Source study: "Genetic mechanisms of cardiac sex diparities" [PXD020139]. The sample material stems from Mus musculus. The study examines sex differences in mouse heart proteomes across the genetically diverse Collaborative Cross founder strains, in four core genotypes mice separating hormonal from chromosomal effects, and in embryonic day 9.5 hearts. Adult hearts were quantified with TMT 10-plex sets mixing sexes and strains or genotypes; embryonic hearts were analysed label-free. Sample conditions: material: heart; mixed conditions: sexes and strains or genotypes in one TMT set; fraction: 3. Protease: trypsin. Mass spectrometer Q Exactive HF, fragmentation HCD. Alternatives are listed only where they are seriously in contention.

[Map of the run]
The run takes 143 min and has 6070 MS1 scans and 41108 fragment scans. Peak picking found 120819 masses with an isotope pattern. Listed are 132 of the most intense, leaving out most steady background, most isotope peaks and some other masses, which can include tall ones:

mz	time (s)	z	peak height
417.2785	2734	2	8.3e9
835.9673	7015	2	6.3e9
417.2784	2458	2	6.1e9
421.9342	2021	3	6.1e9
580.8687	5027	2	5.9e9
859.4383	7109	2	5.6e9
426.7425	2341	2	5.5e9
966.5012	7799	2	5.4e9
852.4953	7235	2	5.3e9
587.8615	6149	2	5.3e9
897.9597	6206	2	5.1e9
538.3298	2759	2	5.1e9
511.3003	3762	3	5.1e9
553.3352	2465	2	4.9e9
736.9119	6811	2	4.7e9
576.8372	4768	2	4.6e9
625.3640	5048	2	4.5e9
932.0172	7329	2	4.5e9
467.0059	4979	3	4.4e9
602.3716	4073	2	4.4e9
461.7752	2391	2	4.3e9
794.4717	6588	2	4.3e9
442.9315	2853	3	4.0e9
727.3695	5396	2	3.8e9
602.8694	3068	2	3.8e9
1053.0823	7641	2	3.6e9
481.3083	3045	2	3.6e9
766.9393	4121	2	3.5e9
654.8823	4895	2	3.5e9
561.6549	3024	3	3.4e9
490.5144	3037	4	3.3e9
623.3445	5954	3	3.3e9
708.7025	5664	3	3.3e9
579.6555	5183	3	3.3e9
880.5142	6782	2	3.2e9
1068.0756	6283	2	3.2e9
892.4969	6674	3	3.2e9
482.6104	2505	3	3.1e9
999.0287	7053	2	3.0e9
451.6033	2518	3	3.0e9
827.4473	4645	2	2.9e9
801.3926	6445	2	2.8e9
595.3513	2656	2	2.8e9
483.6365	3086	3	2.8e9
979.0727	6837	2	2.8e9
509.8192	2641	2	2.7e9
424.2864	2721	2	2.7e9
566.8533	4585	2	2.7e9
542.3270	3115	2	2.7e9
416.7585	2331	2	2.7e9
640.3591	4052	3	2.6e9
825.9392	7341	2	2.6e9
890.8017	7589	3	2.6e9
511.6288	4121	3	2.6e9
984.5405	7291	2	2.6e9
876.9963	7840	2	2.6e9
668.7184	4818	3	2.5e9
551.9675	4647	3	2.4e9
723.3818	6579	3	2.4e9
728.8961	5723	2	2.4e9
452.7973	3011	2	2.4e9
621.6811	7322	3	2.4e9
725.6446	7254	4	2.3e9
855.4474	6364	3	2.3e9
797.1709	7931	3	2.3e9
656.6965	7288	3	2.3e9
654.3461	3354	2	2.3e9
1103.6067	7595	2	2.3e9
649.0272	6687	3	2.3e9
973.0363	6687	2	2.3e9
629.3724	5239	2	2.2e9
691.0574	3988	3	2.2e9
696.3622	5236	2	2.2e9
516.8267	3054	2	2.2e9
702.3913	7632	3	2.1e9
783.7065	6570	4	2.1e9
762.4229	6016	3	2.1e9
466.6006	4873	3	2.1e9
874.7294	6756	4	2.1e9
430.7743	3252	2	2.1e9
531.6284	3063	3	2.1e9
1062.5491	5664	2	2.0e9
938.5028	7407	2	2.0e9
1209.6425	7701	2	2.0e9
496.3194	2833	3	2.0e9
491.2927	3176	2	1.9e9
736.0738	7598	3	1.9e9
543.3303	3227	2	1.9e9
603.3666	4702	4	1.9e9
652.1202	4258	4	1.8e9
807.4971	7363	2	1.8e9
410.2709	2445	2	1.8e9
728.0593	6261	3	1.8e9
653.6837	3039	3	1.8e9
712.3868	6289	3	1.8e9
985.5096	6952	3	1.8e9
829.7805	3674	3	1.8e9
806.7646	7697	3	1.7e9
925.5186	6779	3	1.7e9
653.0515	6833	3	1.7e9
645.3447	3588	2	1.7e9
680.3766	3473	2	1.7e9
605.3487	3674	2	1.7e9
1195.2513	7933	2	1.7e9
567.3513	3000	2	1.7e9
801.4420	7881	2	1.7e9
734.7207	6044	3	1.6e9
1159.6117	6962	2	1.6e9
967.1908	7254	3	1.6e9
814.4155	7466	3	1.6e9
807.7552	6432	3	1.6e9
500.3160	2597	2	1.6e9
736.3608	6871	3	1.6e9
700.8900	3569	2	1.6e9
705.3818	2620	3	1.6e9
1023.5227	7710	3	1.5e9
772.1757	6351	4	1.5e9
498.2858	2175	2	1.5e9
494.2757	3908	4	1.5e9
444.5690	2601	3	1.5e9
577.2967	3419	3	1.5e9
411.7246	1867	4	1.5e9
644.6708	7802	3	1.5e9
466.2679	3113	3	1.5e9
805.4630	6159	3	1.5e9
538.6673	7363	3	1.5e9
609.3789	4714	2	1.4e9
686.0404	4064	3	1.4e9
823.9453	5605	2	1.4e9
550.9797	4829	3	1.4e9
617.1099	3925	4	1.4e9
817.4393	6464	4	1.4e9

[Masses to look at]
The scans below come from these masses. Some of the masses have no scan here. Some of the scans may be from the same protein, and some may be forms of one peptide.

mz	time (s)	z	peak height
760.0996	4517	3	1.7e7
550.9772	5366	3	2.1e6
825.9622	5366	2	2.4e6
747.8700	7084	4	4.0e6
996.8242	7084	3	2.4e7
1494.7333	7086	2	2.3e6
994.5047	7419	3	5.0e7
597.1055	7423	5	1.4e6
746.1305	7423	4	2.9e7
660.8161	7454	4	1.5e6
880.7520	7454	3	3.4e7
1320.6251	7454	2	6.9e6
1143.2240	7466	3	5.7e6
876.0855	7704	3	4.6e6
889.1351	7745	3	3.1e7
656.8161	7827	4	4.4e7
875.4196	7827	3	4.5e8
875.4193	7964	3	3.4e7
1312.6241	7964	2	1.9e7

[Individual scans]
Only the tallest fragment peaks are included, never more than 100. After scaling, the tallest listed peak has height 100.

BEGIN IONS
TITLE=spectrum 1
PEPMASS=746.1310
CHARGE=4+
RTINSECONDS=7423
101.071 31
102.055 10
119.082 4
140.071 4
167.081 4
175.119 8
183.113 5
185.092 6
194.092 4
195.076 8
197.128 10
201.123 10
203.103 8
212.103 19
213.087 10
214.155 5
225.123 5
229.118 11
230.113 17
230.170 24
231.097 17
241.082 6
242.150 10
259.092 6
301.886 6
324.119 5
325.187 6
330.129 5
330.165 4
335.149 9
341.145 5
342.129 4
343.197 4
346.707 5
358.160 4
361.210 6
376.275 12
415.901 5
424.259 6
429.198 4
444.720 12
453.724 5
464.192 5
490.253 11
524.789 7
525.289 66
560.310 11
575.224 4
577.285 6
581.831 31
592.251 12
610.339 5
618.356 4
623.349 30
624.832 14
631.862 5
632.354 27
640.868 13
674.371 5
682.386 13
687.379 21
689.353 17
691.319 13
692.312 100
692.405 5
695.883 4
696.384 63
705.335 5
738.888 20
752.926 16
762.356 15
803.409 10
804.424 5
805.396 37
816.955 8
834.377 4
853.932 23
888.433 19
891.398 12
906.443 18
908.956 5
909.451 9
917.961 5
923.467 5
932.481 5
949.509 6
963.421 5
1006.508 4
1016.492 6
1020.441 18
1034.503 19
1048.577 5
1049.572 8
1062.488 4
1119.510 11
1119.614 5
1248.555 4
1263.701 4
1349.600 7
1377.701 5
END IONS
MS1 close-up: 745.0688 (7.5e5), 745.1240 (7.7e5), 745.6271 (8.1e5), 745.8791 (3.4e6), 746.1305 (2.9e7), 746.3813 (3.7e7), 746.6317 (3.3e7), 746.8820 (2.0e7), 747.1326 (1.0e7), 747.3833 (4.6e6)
Labelled peaks: 175.119 -> y1+ +R; 335.149 -> y2+ +C[Carbamidomethyl]; 464.192 -> y3+ +E; 592.251 -> y4+ +Q; 691.319 -> y5+ +V; 762.356 -> y6+ +A; 891.398 -> y7+ +E; 1020.441 -> y8+ +E; 1119.510 -> y9+ +V; 1248.555 -> y10+ +E; 1349.600 -> y11+ +T; 424.259 -> b3++ +[TMT6plex]-K[TMT6plex]ME; 1049.572 -> b5+ +SD; 525.289 -> b5++; 581.831 -> b6++ +L; 1263.701 -> b7+ +T; 632.354 -> b7++; 696.384 -> b8++ +Q; 752.926 -> b9++ +L; 816.955 -> b10++ +Q; 575.224 -> y4-NH3+; 623.349 -> b7-H2O++; 687.379 -> b8-H2O++; 325.187 -> internal LTQ-H2O; 330.129 -> internal EEA; 330.165 -> internal DLT; 343.197 -> internal LTQ; 358.160 -> internal EVE; 429.198 -> internal VEEA; 101.071 -> imm Q; 102.055 -> imm E; 230.170 -> intact tag
Suggested sequence: [TMT6plex]-K[TMT6plex]MESDLTQLQTEVEEAVQEC[Carbamidomethyl]R
Confidence in the match: 0.99
Competing matches: none
Protein: Myosin-6 (Myh6, Q02566)

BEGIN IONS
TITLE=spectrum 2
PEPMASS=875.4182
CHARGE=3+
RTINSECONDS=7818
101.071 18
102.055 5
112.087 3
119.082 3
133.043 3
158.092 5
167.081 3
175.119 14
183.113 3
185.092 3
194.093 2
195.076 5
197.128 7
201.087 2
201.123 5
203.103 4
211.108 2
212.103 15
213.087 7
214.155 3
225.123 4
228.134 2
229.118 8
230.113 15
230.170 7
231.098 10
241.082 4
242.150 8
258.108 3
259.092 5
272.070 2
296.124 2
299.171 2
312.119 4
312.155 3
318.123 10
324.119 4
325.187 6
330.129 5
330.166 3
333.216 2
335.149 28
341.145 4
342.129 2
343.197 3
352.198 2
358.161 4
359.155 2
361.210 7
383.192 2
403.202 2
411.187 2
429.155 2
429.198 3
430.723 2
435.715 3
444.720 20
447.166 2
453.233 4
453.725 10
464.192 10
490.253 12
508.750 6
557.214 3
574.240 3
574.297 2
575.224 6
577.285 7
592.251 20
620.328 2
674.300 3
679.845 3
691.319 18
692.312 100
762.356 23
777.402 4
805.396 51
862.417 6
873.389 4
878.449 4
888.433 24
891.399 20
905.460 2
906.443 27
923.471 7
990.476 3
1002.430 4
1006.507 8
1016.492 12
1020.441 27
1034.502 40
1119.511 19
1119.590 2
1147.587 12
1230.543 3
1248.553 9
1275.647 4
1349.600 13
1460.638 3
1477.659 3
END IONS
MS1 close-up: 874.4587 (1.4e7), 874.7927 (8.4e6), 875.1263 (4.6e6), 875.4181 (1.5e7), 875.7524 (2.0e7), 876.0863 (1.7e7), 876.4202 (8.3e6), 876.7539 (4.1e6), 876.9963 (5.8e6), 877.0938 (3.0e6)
Compared with scan 1, the neutral mass is about 357.26 Da lighter. Recurring here: that scan's y4+, y5+, y6+, y7+, y8+, y9+, y10+ and y11+. Shifted by that mass: that scan's b5+ to 692.312 (b4+ here), b7+ to 906.443 (b6+ here).
Labelled peaks: 175.119 -> y1+ +R; 335.149 -> y2+ +C[Carbamidomethyl]; 464.192 -> y3+ +E; 592.251 -> y4+ +Q; 691.319 -> y5+ +V; 762.356 -> y6+ +A; 891.399 -> y7+ +E; 1020.441 -> y8+ +E; 1119.511 -> y9+ +V; 1248.553 -> y10+ +E; 1349.600 -> y11+ +T; 1477.659 -> y12+ +Q; 361.210 -> b1+ +[TMT6plex]-M; 490.253 -> b2+ +E; 577.285 -> b3+ +S; 692.312 -> b4+ +D; 805.396 -> b5+ +L; 906.443 -> b6+ +T; 1034.502 -> b7+ +Q; 1147.587 -> b8+ +L; 1275.647 -> b9+ +Q; 158.092 -> y1-NH3+; 318.123 -> y2-NH3+; 447.166 -> y3-NH3+; 574.240 -> y4-H2O+; 575.224 -> y4-NH3+; 873.389 -> y7-H2O+; 1002.430 -> y8-H2O+; 1230.543 -> y10-H2O+; 1460.638 -> y12-NH3+; 674.300 -> b4-H2O+; 888.433 -> b6-H2O+; 1016.492 -> b7-H2O+; 333.216 -> a1+; 777.402 -> a5+; 878.449 -> a6+; 1006.507 -> a7+; 1119.590 -> a8+; 201.087 -> internal EA; 201.123 -> internal DL-CO; 203.103 -> internal TE-CO; 212.103 -> internal TQ-H2O; 213.087 -> internal TE-H2O; 214.155 -> internal QL-CO; 228.134 -> internal VQ; 229.118 -> internal DL; 230.113 -> internal TQ; 231.098 -> internal TE; 241.082 -> internal EE-H2O; 242.150 -> internal QL; 258.108 -> internal QE; 259.092 -> internal EE; 299.171 -> internal AVQ; 312.119 -> internal EEA-H2O; 312.155 -> internal DLT-H2O; 325.187 -> internal LTQ-H2O; 330.129 -> internal EEA; 330.166 -> internal DLT; 341.145 -> internal QTE-H2O; 343.197 -> internal LTQ; 358.161 -> internal EVE; 359.155 -> internal QTE; 429.198 -> internal VEEA; 101.071 -> imm Q; 102.055 -> imm E; 112.087 -> imm R-NH3; 133.043 -> imm C(cam); 230.170 -> intact tag
Suggested sequence: [TMT6plex]-MESDLTQLQTEVEEAVQEC[Carbamidomethyl]R
Confidence in the match: 0.99
Competing matches: none
Protein: Myosin-6 (Myh6, Q02566)

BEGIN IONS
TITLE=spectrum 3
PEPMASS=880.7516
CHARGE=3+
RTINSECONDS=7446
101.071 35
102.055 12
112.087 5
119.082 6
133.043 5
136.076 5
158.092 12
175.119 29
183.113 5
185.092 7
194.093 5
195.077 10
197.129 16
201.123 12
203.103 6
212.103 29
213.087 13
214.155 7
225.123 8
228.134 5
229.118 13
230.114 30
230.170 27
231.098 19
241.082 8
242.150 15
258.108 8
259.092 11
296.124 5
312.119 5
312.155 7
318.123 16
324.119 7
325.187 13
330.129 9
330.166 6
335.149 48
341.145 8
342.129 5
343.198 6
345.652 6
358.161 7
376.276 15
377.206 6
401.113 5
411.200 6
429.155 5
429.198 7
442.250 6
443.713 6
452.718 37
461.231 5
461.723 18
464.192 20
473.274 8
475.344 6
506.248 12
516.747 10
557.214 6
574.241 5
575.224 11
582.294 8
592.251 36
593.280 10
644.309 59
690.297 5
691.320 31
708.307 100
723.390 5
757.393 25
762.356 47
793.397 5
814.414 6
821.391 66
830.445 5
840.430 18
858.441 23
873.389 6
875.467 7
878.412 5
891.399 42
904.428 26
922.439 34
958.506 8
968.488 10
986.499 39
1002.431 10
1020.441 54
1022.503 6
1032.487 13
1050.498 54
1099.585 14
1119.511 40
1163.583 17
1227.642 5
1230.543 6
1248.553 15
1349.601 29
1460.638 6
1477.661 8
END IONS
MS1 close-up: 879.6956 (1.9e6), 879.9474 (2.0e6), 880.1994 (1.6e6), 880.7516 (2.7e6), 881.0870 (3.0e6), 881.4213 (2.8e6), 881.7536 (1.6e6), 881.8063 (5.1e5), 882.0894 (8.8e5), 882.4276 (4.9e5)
Relative to scan 2, the neutral mass is about 16.00 Da heavier. Recurring here: scan 2's y5+, y6+, y7+, y8+, y9+, y10+, y11+ and y12+. Moved by the same mass: that scan's b1+ to 377.206, b2+ to 506.248, b3+ to 593.280, b4+ to 708.307, b5+ to 821.391.
Labelled peaks: 175.119 -> y1+ +R; 335.149 -> y2+ +C[Carbamidomethyl]; 464.192 -> y3+ +E; 592.251 -> y4+ +Q; 691.320 -> y5+ +V; 762.356 -> y6+ +A; 891.399 -> y7+ +E; 1020.441 -> y8+ +E; 1119.511 -> y9+ +V; 1248.553 -> y10+ +E; 1349.601 -> y11+ +T; 1477.661 -> y12+ +Q; 377.206 -> b1+ +[TMT6plex]-M[Oxidation]; 506.248 -> b2+ +E; 593.280 -> b3+ +S; 708.307 -> b4+ +D; 821.391 -> b5+ +L; 922.439 -> b6+ +T; 1050.498 -> b7+ +Q; 1163.583 -> b8+ +L; 158.092 -> y1-NH3+; 318.123 -> y2-NH3+; 574.241 -> y4-H2O+; 575.224 -> y4-NH3+; 873.389 -> y7-H2O+; 1002.431 -> y8-H2O+; 1230.543 -> y10-H2O+; 1460.638 -> y12-NH3+; 442.250 -> b2-CH4SO+; 644.309 -> b4-CH4SO+; 690.297 -> b4-H2O+; 757.393 -> b5-CH4SO+; 858.441 -> b6-CH4SO+; 904.428 -> b6-H2O+; 986.499 -> b7-CH4SO+; 1032.487 -> b7-H2O+; 1099.585 -> b8-CH4SO+; 1227.642 -> b9-CH4SO+; 793.397 -> a5+; 1022.503 -> a7+; 201.123 -> internal DL-CO; 203.103 -> internal TE-CO; 212.103 -> internal TQ-H2O; 213.087 -> internal TE-H2O; 214.155 -> internal QL-CO; 228.134 -> internal VQ; 229.118 -> internal DL; 230.114 -> internal TQ; 231.098 -> internal TE; 241.082 -> internal EE-H2O; 242.150 -> internal QL; 258.108 -> internal QE; 259.092 -> internal EE; 312.119 -> internal EEA-H2O; 312.155 -> internal DLT-H2O; 325.187 -> internal LTQ-H2O; 330.129 -> internal EEA; 330.166 -> internal DLT; 343.198 -> internal LTQ; 358.161 -> internal EVE; 429.198 -> internal VEEA; 101.071 -> imm Q; 102.055 -> imm E; 112.087 -> imm R-NH3; 133.043 -> imm C(cam); 230.170 -> intact tag
Suggested sequence: [TMT6plex]-M[Oxidation]ESDLTQLQTEVEEAVQEC[Carbamidomethyl]R
Confidence in the match: 0.99
Competing matches: none
Protein: Myosin-6 (Myh6, Q02566)

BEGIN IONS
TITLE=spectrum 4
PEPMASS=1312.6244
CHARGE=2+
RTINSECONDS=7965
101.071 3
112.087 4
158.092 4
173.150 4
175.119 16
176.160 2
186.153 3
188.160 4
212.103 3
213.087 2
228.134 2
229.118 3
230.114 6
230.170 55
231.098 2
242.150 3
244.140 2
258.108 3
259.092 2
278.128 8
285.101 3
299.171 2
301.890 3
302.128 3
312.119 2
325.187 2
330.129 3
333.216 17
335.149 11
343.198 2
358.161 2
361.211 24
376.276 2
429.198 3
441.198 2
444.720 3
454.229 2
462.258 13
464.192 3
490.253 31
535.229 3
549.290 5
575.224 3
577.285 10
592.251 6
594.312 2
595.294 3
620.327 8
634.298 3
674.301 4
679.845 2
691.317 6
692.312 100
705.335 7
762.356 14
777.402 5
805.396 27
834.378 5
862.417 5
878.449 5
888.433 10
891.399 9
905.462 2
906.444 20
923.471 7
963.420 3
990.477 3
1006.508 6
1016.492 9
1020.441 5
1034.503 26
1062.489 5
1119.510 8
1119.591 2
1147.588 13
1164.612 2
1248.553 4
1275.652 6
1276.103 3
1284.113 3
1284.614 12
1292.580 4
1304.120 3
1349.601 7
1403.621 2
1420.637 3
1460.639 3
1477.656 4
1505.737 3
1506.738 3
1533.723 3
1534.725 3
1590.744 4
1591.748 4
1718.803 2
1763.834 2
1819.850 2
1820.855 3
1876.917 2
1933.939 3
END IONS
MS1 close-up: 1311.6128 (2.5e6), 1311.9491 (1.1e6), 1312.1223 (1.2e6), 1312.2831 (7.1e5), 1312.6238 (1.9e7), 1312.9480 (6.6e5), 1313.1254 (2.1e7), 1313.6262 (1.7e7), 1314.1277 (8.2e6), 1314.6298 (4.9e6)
Same neutral mass as scan 2, in a different charge state, but 2 min later. The peaks in common include that scan's y5+, y6+, y7+, y8+, y9+, y10+, y11+ and y12+.
Labelled peaks: 175.119 -> y1+ +R; 335.149 -> y2+ +C[Carbamidomethyl]; 464.192 -> y3+ +E; 592.251 -> y4+ +Q; 691.317 -> y5+ +V; 762.356 -> y6+ +A; 891.399 -> y7+ +E; 1020.441 -> y8+ +E; 1119.510 -> y9+ +V; 1248.553 -> y10+ +E; 1349.601 -> y11+ +T; 1477.656 -> y12+ +Q; 1590.744 -> y13+ +L; 1718.803 -> y14+ +Q; 1819.850 -> y15+ +T; 361.211 -> b1+ +[TMT6plex]-M; 490.253 -> b2+ +E; 577.285 -> b3+ +S; 692.312 -> b4+ +D; 805.396 -> b5+ +L; 906.444 -> b6+ +T; 1034.503 -> b7+ +Q; 1147.588 -> b8+ +L; 1275.652 -> b9+ +Q; 1505.737 -> b11+ +TE; 1933.939 -> b15+; 158.092 -> y1-NH3+; 575.224 -> y4-NH3+; 1460.639 -> y12-NH3+; 674.301 -> b4-H2O+; 888.433 -> b6-H2O+; 1016.492 -> b7-H2O+; 333.216 -> a1+; 462.258 -> a2+; 549.290 -> a3+; 777.402 -> a5+; 878.449 -> a6+; 1006.508 -> a7+; 1119.591 -> a8+; 1304.120 -> precursor-NH3++; 212.103 -> internal TQ-H2O; 213.087 -> internal TE-H2O; 228.134 -> internal VQ; 229.118 -> internal DL; 230.114 -> internal TQ; 231.098 -> internal TE; 242.150 -> internal QL; 258.108 -> internal QE; 259.092 -> internal EE; 299.171 -> internal AVQ; 312.119 -> internal EEA-H2O; 325.187 -> internal LTQ-H2O; 330.129 -> internal EEA; 343.198 -> internal LTQ; 358.161 -> internal EVE; 429.198 -> internal VEEA; 101.071 -> imm Q; 112.087 -> imm R-NH3; 230.170 -> intact tag; 1506.738 -> b11+ 13C; 1591.748 -> y13+ 13C; 1820.855 -> y15+ 13C
Suggested sequence: [TMT6plex]-MESDLTQLQTEVEEAVQEC[Carbamidomethyl]R
Confidence in the match: 0.99
Competing matches: none
Protein: Myosin-6 (Myh6, Q02566)

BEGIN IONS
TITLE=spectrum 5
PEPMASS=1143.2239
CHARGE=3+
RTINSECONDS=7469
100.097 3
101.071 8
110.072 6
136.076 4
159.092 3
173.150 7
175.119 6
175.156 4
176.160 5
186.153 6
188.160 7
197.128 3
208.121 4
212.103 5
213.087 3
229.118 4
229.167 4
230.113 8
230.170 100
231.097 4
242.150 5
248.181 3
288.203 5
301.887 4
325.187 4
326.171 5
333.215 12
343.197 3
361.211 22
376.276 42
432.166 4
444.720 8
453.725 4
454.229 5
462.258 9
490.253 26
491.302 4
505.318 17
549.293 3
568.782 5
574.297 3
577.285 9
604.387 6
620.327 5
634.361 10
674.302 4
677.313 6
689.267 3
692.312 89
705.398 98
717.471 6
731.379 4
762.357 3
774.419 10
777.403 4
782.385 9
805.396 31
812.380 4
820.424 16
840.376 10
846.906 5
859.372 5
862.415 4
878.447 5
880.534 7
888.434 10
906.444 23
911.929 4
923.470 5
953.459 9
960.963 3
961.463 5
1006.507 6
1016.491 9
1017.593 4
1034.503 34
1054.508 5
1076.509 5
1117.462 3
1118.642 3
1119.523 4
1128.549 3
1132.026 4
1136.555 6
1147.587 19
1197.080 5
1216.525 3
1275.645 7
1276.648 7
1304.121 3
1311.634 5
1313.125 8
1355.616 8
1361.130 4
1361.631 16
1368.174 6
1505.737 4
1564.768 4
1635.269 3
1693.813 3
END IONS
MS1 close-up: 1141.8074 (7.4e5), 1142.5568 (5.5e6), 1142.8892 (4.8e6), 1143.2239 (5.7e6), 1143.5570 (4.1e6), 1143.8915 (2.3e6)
Labelled peaks: 376.276 -> y1+ +K[TMT6plex]; 505.318 -> y2+ +E; 634.361 -> y3+ +E; 705.398 -> y4+ +A; 820.424 -> y5+ +N[Deamidated]; 1136.555 -> y7+ +C[Carbamidomethyl]R; 568.782 -> y7++; 782.385 -> y11++; 846.906 -> y12++ +E; 960.963 -> y14++ +VE; 361.211 -> b1+ +[TMT6plex]-M; 490.253 -> b2+ +E; 577.285 -> b3+ +S; 692.312 -> b4+ +D; 805.396 -> b5+ +L; 906.444 -> b6+ +T; 1034.503 -> b7+ +Q; 1147.587 -> b8+ +L; 1275.645 -> b9+ +Q; 1505.737 -> b11+ +TE; 1361.130 -> b21++; 1119.523 -> y7-NH3+; 674.302 -> b4-H2O+; 888.434 -> b6-H2O+; 1016.491 -> b7-H2O+; 333.215 -> a1+; 462.258 -> a2+; 549.293 -> a3+; 777.403 -> a5+; 878.447 -> a6+; 1006.507 -> a7+; 212.103 -> internal TQ-H2O; 213.087 -> internal TE-H2O; 229.118 -> internal DL; 230.113 -> internal TQ; 231.097 -> internal TE; 242.150 -> internal QL; 325.187 -> internal LTQ-H2O; 343.197 -> internal LTQ; 432.166 -> internal C[Carbamidomethyl]RN[Deamidated]; 101.071 -> imm Q; 230.170 -> intact tag; 961.463 -> y14++ 13C; 1276.648 -> b9+ 13C; 1361.631 -> b21++ 13C
Suggested sequence: [TMT6plex]-MESDLTQLQTEVEEAVQEC[Carbamidomethyl]RN[Deamidated]AEEK[TMT6plex] via the M+2 peak
Confidence in the match: 0.90
Competing matches: none
Protein: Myosin-6 (Myh6, Q02566)

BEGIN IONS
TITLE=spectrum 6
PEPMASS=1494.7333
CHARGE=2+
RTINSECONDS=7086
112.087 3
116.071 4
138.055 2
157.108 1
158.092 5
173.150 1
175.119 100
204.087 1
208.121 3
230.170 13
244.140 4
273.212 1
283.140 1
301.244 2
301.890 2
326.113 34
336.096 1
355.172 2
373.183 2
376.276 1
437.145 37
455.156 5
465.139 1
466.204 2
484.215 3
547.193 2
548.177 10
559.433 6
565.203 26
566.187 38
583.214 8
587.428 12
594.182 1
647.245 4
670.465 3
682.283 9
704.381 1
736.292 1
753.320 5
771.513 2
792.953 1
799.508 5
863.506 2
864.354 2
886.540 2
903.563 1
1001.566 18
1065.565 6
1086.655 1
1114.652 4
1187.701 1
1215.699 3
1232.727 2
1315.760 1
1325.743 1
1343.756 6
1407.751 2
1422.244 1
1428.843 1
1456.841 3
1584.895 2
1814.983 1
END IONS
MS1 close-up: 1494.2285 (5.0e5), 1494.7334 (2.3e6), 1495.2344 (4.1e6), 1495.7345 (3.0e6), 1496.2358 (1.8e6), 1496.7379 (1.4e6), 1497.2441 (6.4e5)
Labelled peaks: 175.119 -> y1+ +R; 326.113 -> y2+ +C[Trioxidation]; 455.156 -> y3+ +E; 583.214 -> y4+ +Q; 682.283 -> y5+ +V; 753.320 -> y6+ +A; 587.428 -> b1+ +[TMT6plex]-K[TMT6plex]; 863.506 -> b3+ +M[Oxidation]E; 1065.565 -> b5+ +SD; 1407.751 -> b8+ +LTQ; 157.108 -> y1-H2O+; 158.092 -> y1-NH3+; 437.145 -> y3-H2O+; 565.203 -> y4-H2O+; 566.187 -> y4-NH3+; 736.292 -> y6-NH3+; 864.354 -> y7-H2O+; 670.465 -> b2-CH4SO+; 799.508 -> b3-CH4SO+; 886.540 -> b4-CH4SO+; 1001.566 -> b5-CH4SO+; 1114.652 -> b6-CH4SO+; 1215.699 -> b7-CH4SO+; 1343.756 -> b8-CH4SO+; 1456.841 -> b9-CH4SO+; 1584.895 -> b10-CH4SO+; 1814.983 -> b12-CH4SO+; 559.433 -> a1+; 112.087 -> imm R-NH3; 230.170 -> intact tag
Suggested sequence: [TMT6plex]-K[TMT6plex]M[Oxidation]ESDLTQLQTEVEEAVQEC[Trioxidation]R
Confidence in the match: 0.90
Competing matches: none
Protein: Myosin-6 (Myh6, Q02566)

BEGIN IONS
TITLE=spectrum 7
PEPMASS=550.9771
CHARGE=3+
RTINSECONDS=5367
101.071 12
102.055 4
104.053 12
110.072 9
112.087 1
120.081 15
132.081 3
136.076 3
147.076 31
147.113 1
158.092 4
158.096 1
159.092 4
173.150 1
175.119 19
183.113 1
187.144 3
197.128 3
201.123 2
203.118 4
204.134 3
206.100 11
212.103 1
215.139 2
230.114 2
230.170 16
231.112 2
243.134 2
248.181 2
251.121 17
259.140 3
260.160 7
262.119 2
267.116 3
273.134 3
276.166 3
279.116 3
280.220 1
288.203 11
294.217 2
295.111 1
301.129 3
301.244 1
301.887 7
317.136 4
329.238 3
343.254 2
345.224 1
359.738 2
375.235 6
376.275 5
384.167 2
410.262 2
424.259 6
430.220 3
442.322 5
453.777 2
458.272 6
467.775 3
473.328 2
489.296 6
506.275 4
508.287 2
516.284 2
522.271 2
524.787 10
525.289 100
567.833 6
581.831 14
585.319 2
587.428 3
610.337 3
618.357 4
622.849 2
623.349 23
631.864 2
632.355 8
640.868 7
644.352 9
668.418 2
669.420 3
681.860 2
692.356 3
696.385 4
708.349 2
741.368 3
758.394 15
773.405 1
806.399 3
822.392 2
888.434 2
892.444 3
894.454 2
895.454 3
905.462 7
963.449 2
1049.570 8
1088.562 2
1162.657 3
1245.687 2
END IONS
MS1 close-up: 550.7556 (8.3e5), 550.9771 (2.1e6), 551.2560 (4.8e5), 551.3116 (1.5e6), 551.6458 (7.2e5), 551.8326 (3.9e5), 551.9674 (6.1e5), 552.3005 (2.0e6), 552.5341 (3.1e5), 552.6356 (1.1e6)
Compared with scan 1, this peptide measures about 1330.59 Da lighter. The peaks in common include scan 1's b3++, b5+, b5++, b6++, b7++ and b8++.
Labelled peaks: 147.076 -> y1+ +Q; 260.160 -> y2+ +L; 587.428 -> b1+ +[TMT6plex]-K[TMT6plex]; 294.217 -> b1++; 359.738 -> b2++ +M; 424.259 -> b3++ +E; 467.775 -> b4++ +S; 1049.570 -> b5+ +D; 525.289 -> b5++; 1162.657 -> b6+ +L; 581.831 -> b6++; 632.355 -> b7++ +T; 696.385 -> b8++ +Q; 243.134 -> y2-NH3+; 585.319 -> y5-NH3+; 516.284 -> b5-H2O++; 1245.687 -> b7-H2O+; 623.349 -> b7-H2O++; 101.071 -> imm Q; 102.055 -> imm E; 104.053 -> imm M; 230.170 -> intact tag
Suggested sequence: [TMT6plex]-K[TMT6plex]MESDLTQLQ
Confidence in the match: 0.99
Competing matches: none
Protein: Myosin-6 (Myh6, Q02566)

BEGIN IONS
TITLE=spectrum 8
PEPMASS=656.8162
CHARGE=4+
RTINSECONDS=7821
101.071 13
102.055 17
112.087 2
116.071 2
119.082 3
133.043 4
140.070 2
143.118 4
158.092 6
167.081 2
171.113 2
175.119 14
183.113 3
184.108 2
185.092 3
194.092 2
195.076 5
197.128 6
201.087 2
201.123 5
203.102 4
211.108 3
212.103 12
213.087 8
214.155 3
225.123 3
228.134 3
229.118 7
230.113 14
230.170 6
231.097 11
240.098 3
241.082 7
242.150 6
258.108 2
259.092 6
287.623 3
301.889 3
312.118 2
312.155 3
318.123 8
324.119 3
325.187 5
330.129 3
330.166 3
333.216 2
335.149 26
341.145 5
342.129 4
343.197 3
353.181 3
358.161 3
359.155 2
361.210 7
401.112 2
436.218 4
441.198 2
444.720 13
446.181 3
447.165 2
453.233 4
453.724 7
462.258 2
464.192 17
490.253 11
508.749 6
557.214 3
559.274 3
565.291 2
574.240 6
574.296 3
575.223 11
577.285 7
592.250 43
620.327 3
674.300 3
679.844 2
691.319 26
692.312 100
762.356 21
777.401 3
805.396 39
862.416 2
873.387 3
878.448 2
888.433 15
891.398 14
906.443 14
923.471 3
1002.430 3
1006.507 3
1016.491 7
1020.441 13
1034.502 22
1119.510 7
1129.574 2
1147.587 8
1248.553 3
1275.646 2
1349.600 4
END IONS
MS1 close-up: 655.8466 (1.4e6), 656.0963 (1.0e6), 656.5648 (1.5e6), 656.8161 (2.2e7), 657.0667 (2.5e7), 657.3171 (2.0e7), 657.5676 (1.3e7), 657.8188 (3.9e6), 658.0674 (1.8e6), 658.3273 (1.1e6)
Same neutral mass as scan 4, in a different charge state, but 2 min earlier. Shared peaks include that scan's y4+, y5+, y6+, y7+, y8+, y9+, y10+ and y11+.
Labelled peaks: 175.119 -> y1+ +R; 335.149 -> y2+ +C[Carbamidomethyl]; 464.192 -> y3+ +E; 592.250 -> y4+ +Q; 691.319 -> y5+ +V; 762.356 -> y6+ +A; 891.398 -> y7+ +E; 1020.441 -> y8+ +E; 1119.510 -> y9+ +V; 1248.553 -> y10+ +E; 1349.600 -> y11+ +T; 361.210 -> b1+ +[TMT6plex]-M; 490.253 -> b2+ +E; 577.285 -> b3+ +S; 692.312 -> b4+ +D; 805.396 -> b5+ +L; 906.443 -> b6+ +T; 1034.502 -> b7+ +Q; 1147.587 -> b8+ +L; 1275.646 -> b9+ +Q; 158.092 -> y1-NH3+; 318.123 -> y2-NH3+; 446.181 -> y3-H2O+; 447.165 -> y3-NH3+; 574.240 -> y4-H2O+; 575.223 -> y4-NH3+; 287.623 -> y4-H2O++; 873.387 -> y7-H2O+; 1002.430 -> y8-H2O+; 559.274 -> b3-H2O+; 674.300 -> b4-H2O+; 888.433 -> b6-H2O+; 1016.491 -> b7-H2O+; 1129.574 -> b8-H2O+; 333.216 -> a1+; 462.258 -> a2+; 777.401 -> a5+; 878.448 -> a6+; 1006.507 -> a7+; 143.118 -> internal AV-CO; 171.113 -> internal AV; 201.087 -> internal EA; 201.123 -> internal DL-CO; 203.102 -> internal TE-CO; 212.103 -> internal TQ-H2O; 213.087 -> internal TE-H2O; 214.155 -> internal QL-CO; 228.134 -> internal VQ; 229.118 -> internal DL; 230.113 -> internal TQ; 231.097 -> internal TE; 240.098 -> internal QE-H2O; 241.082 -> internal EE-H2O; 242.150 -> internal QL; 258.108 -> internal QE; 259.092 -> internal EE; 312.118 -> internal EEA-H2O; 312.155 -> internal DLT-H2O; 325.187 -> internal LTQ-H2O; 330.129 -> internal EEA; 330.166 -> internal DLT; 341.145 -> internal QTE-H2O; 343.197 -> internal LTQ; 358.161 -> internal EVE; 359.155 -> internal QTE; 101.071 -> imm Q; 102.055 -> imm E; 112.087 -> imm R-NH3; 133.043 -> imm C(cam); 230.170 -> intact tag
Suggested sequence: [TMT6plex]-MESDLTQLQTEVEEAVQEC[Carbamidomethyl]R
Confidence in the match: 0.99
Competing matches: none
Protein: Myosin-6 (Myh6, Q02566)

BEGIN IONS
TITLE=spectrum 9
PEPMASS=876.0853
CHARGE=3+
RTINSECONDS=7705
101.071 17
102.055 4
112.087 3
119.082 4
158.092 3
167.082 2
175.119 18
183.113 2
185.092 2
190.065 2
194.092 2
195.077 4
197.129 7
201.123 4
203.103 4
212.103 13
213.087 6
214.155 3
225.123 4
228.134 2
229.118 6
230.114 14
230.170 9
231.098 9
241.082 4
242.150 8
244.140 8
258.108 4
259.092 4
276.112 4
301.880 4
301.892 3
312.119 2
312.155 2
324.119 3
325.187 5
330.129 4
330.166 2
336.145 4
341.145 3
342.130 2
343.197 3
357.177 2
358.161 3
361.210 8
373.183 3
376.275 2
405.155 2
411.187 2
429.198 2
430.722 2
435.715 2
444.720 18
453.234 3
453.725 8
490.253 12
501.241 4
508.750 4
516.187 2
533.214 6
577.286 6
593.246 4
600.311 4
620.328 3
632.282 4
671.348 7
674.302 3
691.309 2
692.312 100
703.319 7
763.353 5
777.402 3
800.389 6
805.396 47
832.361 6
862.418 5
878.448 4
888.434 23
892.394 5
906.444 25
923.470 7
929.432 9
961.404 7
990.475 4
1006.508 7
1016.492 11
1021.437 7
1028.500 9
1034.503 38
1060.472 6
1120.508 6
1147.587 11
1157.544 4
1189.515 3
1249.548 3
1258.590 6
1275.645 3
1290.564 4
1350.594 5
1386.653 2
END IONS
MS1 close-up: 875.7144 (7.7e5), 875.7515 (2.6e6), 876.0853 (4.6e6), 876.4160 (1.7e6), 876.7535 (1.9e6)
Labelled peaks: 175.119 -> y1+ +R; 1249.548 -> y10+; 1350.594 -> y11+ +T; 361.210 -> b1+ +[TMT6plex]-M; 490.253 -> b2+ +E; 577.286 -> b3+ +S; 692.312 -> b4+ +D; 805.396 -> b5+ +L; 906.444 -> b6+ +T; 1034.503 -> b7+ +Q; 1147.587 -> b8+ +L; 1275.645 -> b9+ +Q; 158.092 -> y1-NH3+; 674.302 -> b4-H2O+; 888.434 -> b6-H2O+; 1016.492 -> b7-H2O+; 777.402 -> a5+; 878.448 -> a6+; 1006.508 -> a7+; 201.123 -> internal DL-CO; 203.103 -> internal TE-CO; 212.103 -> internal TQ-H2O; 213.087 -> internal TE-H2O; 214.155 -> internal QL-CO; 229.118 -> internal DL; 230.114 -> internal TQ; 231.098 -> internal TE; 241.082 -> internal EE-H2O; 242.150 -> internal QL; 259.092 -> internal EE; 312.119 -> internal EEA-H2O; 312.155 -> internal DLT-H2O; 325.187 -> internal LTQ-H2O; 330.129 -> internal EEA; 330.166 -> internal DLT; 343.197 -> internal LTQ; 358.161 -> internal EVE; 429.198 -> internal VEEA; 101.071 -> imm Q; 102.055 -> imm E; 112.087 -> imm R-NH3; 230.170 -> intact tag
Suggested sequence: [TMT6plex]-MESDLTQLQTEVEEAVQ[Deamidated]EC[Carbamidomethyl]R via the M+1 peak
Confidence in the match: 0.85
Competing matches: [TMT6plex]-MESDLTQLQTEVEEAVQEC[Carbamidomethyl]R via the M+2 peak, probability 0.05
The extra dalton could be deamidation or an isotope peak.
Protein: Myosin-6 (Myh6, Q02566)

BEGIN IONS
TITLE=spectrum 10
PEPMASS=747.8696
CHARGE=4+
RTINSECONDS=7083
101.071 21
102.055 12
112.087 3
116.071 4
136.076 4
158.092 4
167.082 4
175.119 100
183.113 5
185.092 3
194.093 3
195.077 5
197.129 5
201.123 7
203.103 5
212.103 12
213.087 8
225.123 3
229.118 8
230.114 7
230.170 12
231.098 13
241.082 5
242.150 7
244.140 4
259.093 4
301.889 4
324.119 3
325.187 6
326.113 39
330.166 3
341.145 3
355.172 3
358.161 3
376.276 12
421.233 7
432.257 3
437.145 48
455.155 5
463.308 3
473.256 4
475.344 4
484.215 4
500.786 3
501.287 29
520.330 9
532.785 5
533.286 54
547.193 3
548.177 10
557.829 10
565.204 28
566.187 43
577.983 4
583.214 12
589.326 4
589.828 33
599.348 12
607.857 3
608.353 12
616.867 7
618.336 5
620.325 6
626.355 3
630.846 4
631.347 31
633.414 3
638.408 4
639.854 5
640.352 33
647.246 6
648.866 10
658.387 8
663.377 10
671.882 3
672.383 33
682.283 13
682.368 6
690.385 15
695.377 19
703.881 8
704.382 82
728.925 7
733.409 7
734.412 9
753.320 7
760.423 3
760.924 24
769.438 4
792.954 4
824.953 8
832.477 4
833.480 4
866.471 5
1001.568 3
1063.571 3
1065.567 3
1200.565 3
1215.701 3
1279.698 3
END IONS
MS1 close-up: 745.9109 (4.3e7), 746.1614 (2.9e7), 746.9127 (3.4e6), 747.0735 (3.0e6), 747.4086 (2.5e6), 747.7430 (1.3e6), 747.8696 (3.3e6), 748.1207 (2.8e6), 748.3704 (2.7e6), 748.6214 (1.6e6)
The same neutral mass as scan 6, at another charge and at about the same time. The peaks in common include scan 6's b5+, y1+, y2+, y3+, y4+, y5+ and y6+.
Labelled peaks: 175.119 -> y1+ +R; 326.113 -> y2+ +C[Trioxidation]; 455.155 -> y3+ +E; 583.214 -> y4+ +Q; 682.283 -> y5+ +V; 753.320 -> y6+ +A; 432.257 -> b3++ +[TMT6plex]-K[TMT6plex]M[Oxidation]E; 1065.567 -> b5+ +SD; 533.286 -> b5++; 589.828 -> b6++ +L; 1279.698 -> b7+ +T; 640.352 -> b7++; 704.382 -> b8++ +Q; 760.924 -> b9++ +L; 824.953 -> b10++ +Q; 158.092 -> y1-NH3+; 437.145 -> y3-H2O+; 565.204 -> y4-H2O+; 566.187 -> y4-NH3+; 1001.568 -> b5-CH4SO+; 1215.701 -> b7-CH4SO+; 631.347 -> b7-H2O++; 695.377 -> b8-H2O++; 866.471 -> b11-H2O++; 201.123 -> internal DL-CO; 203.103 -> internal TE-CO; 212.103 -> internal TQ-H2O; 213.087 -> internal TE-H2O; 229.118 -> internal DL; 230.114 -> internal TQ; 231.098 -> internal TE; 241.082 -> internal EE-H2O; 242.150 -> internal QL; 259.093 -> internal EE; 330.166 -> internal DLT; 358.161 -> internal EVE; 101.071 -> imm Q; 102.055 -> imm E; 112.087 -> imm R-NH3; 230.170 -> intact tag
Suggested sequence: [TMT6plex]-K[TMT6plex]M[Oxidation]ESDLTQLQTEVEEAVQEC[Trioxidation]R
Confidence in the match: 0.90
Competing matches: none
Protein: Myosin-6 (Myh6, Q02566)

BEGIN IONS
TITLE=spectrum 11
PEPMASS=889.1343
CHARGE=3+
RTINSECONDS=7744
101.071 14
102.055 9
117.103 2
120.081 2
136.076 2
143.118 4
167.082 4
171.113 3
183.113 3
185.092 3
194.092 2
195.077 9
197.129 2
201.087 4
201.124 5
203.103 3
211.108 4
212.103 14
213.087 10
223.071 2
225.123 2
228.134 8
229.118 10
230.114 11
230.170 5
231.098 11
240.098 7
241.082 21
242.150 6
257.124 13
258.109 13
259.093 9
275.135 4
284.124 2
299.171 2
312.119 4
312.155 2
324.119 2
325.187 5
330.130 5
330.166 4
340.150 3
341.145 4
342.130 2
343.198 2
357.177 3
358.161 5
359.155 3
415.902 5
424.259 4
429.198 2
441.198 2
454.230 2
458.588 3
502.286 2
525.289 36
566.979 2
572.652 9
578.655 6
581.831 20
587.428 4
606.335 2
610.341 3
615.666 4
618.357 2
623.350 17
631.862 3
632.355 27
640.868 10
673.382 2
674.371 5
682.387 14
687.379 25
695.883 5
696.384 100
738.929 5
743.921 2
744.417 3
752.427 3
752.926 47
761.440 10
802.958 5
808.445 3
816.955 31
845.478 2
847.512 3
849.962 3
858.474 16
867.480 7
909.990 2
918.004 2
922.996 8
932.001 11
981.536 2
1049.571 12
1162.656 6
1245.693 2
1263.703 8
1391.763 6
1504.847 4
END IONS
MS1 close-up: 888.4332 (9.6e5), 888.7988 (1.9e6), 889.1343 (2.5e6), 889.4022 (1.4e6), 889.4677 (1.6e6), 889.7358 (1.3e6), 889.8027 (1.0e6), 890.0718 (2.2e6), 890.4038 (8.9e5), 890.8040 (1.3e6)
Relative to scan 1, this peptide measures about 316.11 Da lighter. Recurring here: that scan's b5+, b5++, b6++, b7+, b7++, b8++, b9++ and b10++.
Labelled peaks: 587.428 -> b1+ +[TMT6plex]-K[TMT6plex]; 847.512 -> b3+ +ME; 424.259 -> b3++; 1049.571 -> b5+ +SD; 525.289 -> b5++; 1162.656 -> b6+ +L; 581.831 -> b6++; 1263.703 -> b7+ +T; 632.355 -> b7++; 1391.763 -> b8+ +Q; 696.384 -> b8++; 1504.847 -> b9+ +L; 752.926 -> b9++; 816.955 -> b10++ +Q; 867.480 -> b11++ +T; 932.001 -> b12++ +E; 981.536 -> b13++ +V; 258.109 -> y2-H2O+; 259.093 -> y2-NH3+; 357.177 -> y3-H2O+; 358.161 -> y3-NH3+; 429.198 -> y4-NH3+; 1245.693 -> b7-H2O+; 623.350 -> b7-H2O++; 687.379 -> b8-H2O++; 743.921 -> b9-H2O++; 744.417 -> b9-NH3++; 808.445 -> b10-NH3++; 858.474 -> b11-H2O++; 922.996 -> b12-H2O++; 143.118 -> internal AV-CO; 171.113 -> internal AV; 201.087 -> internal EA; 201.124 -> internal DL-CO; 203.103 -> internal TE-CO; 212.103 -> internal TQ-H2O; 213.087 -> internal TE-H2O; 228.134 -> internal VQ; 229.118 -> internal DL; 230.114 -> internal TQ; 231.098 -> internal TE; 242.150 -> internal QL; 299.171 -> internal AVQ; 312.119 -> internal EEA-H2O; 312.155 -> internal DLT-H2O; 325.187 -> internal LTQ-H2O; 330.130 -> internal EEA; 330.166 -> internal DLT; 341.145 -> internal QTE-H2O; 343.198 -> internal LTQ; 359.155 -> internal QTE; 101.071 -> imm Q; 102.055 -> imm E; 230.170 -> intact tag
Suggested sequence: [TMT6plex]-K[TMT6plex]MESDLTQLQTEVEEAVQE
Confidence in the match: 0.90
Competing matches: none
Protein: Myosin-6 (Myh6, Q02566)

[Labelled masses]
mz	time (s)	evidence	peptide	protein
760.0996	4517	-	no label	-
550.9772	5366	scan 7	[TMT6plex]-K[TMT6plex]MESDLTQLQ	Myh6
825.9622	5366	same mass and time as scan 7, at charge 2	[TMT6plex]-K[TMT6plex]MESDLTQLQ	Myh6
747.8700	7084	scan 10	[TMT6plex]-K[TMT6plex]M[Oxidation]ESDLTQLQTEVEEAVQEC[Trioxidation]R	Myh6
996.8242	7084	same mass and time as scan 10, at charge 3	[TMT6plex]-K[TMT6plex]M[Oxidation]ESDLTQLQTEVEEAVQEC[Trioxidation]R	Myh6
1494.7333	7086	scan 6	[TMT6plex]-K[TMT6plex]M[Oxidation]ESDLTQLQTEVEEAVQEC[Trioxidation]R	Myh6
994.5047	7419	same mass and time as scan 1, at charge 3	[TMT6plex]-K[TMT6plex]MESDLTQLQTEVEEAVQEC[Carbamidomethyl]R	Myh6
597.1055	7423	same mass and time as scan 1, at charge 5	[TMT6plex]-K[TMT6plex]MESDLTQLQTEVEEAVQEC[Carbamidomethyl]R	Myh6
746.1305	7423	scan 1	[TMT6plex]-K[TMT6plex]MESDLTQLQTEVEEAVQEC[Carbamidomethyl]R	Myh6
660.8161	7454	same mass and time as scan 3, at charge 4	[TMT6plex]-M[Oxidation]ESDLTQLQTEVEEAVQEC[Carbamidomethyl]R	Myh6
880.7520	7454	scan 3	[TMT6plex]-M[Oxidation]ESDLTQLQTEVEEAVQEC[Carbamidomethyl]R	Myh6
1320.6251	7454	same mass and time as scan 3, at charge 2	[TMT6plex]-M[Oxidation]ESDLTQLQTEVEEAVQEC[Carbamidomethyl]R	Myh6
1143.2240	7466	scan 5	[TMT6plex]-MESDLTQLQTEVEEAVQEC[Carbamidomethyl]RN[Deamidated]AEEK[TMT6plex] via the M+2 peak	Myh6
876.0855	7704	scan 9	[TMT6plex]-MESDLTQLQTEVEEAVQ[Deamidated]EC[Carbamidomethyl]R via the M+1 peak	Myh6
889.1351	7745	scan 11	[TMT6plex]-K[TMT6plex]MESDLTQLQTEVEEAVQE	Myh6
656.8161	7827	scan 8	[TMT6plex]-MESDLTQLQTEVEEAVQEC[Carbamidomethyl]R	Myh6
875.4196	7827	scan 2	[TMT6plex]-MESDLTQLQTEVEEAVQEC[Carbamidomethyl]R	Myh6
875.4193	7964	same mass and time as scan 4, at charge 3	[TMT6plex]-MESDLTQLQTEVEEAVQEC[Carbamidomethyl]R	Myh6
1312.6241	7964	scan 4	[TMT6plex]-MESDLTQLQTEVEEAVQEC[Carbamidomethyl]R	Myh6

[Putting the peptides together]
- Scans 1, 2, 3, 4, 5, 6, 7, 8, 9, 10 and 11: 5 peptides of Myosin-6 (Myh6, Q02566). These scans cover residues 1731-1756 of its 1938 residues.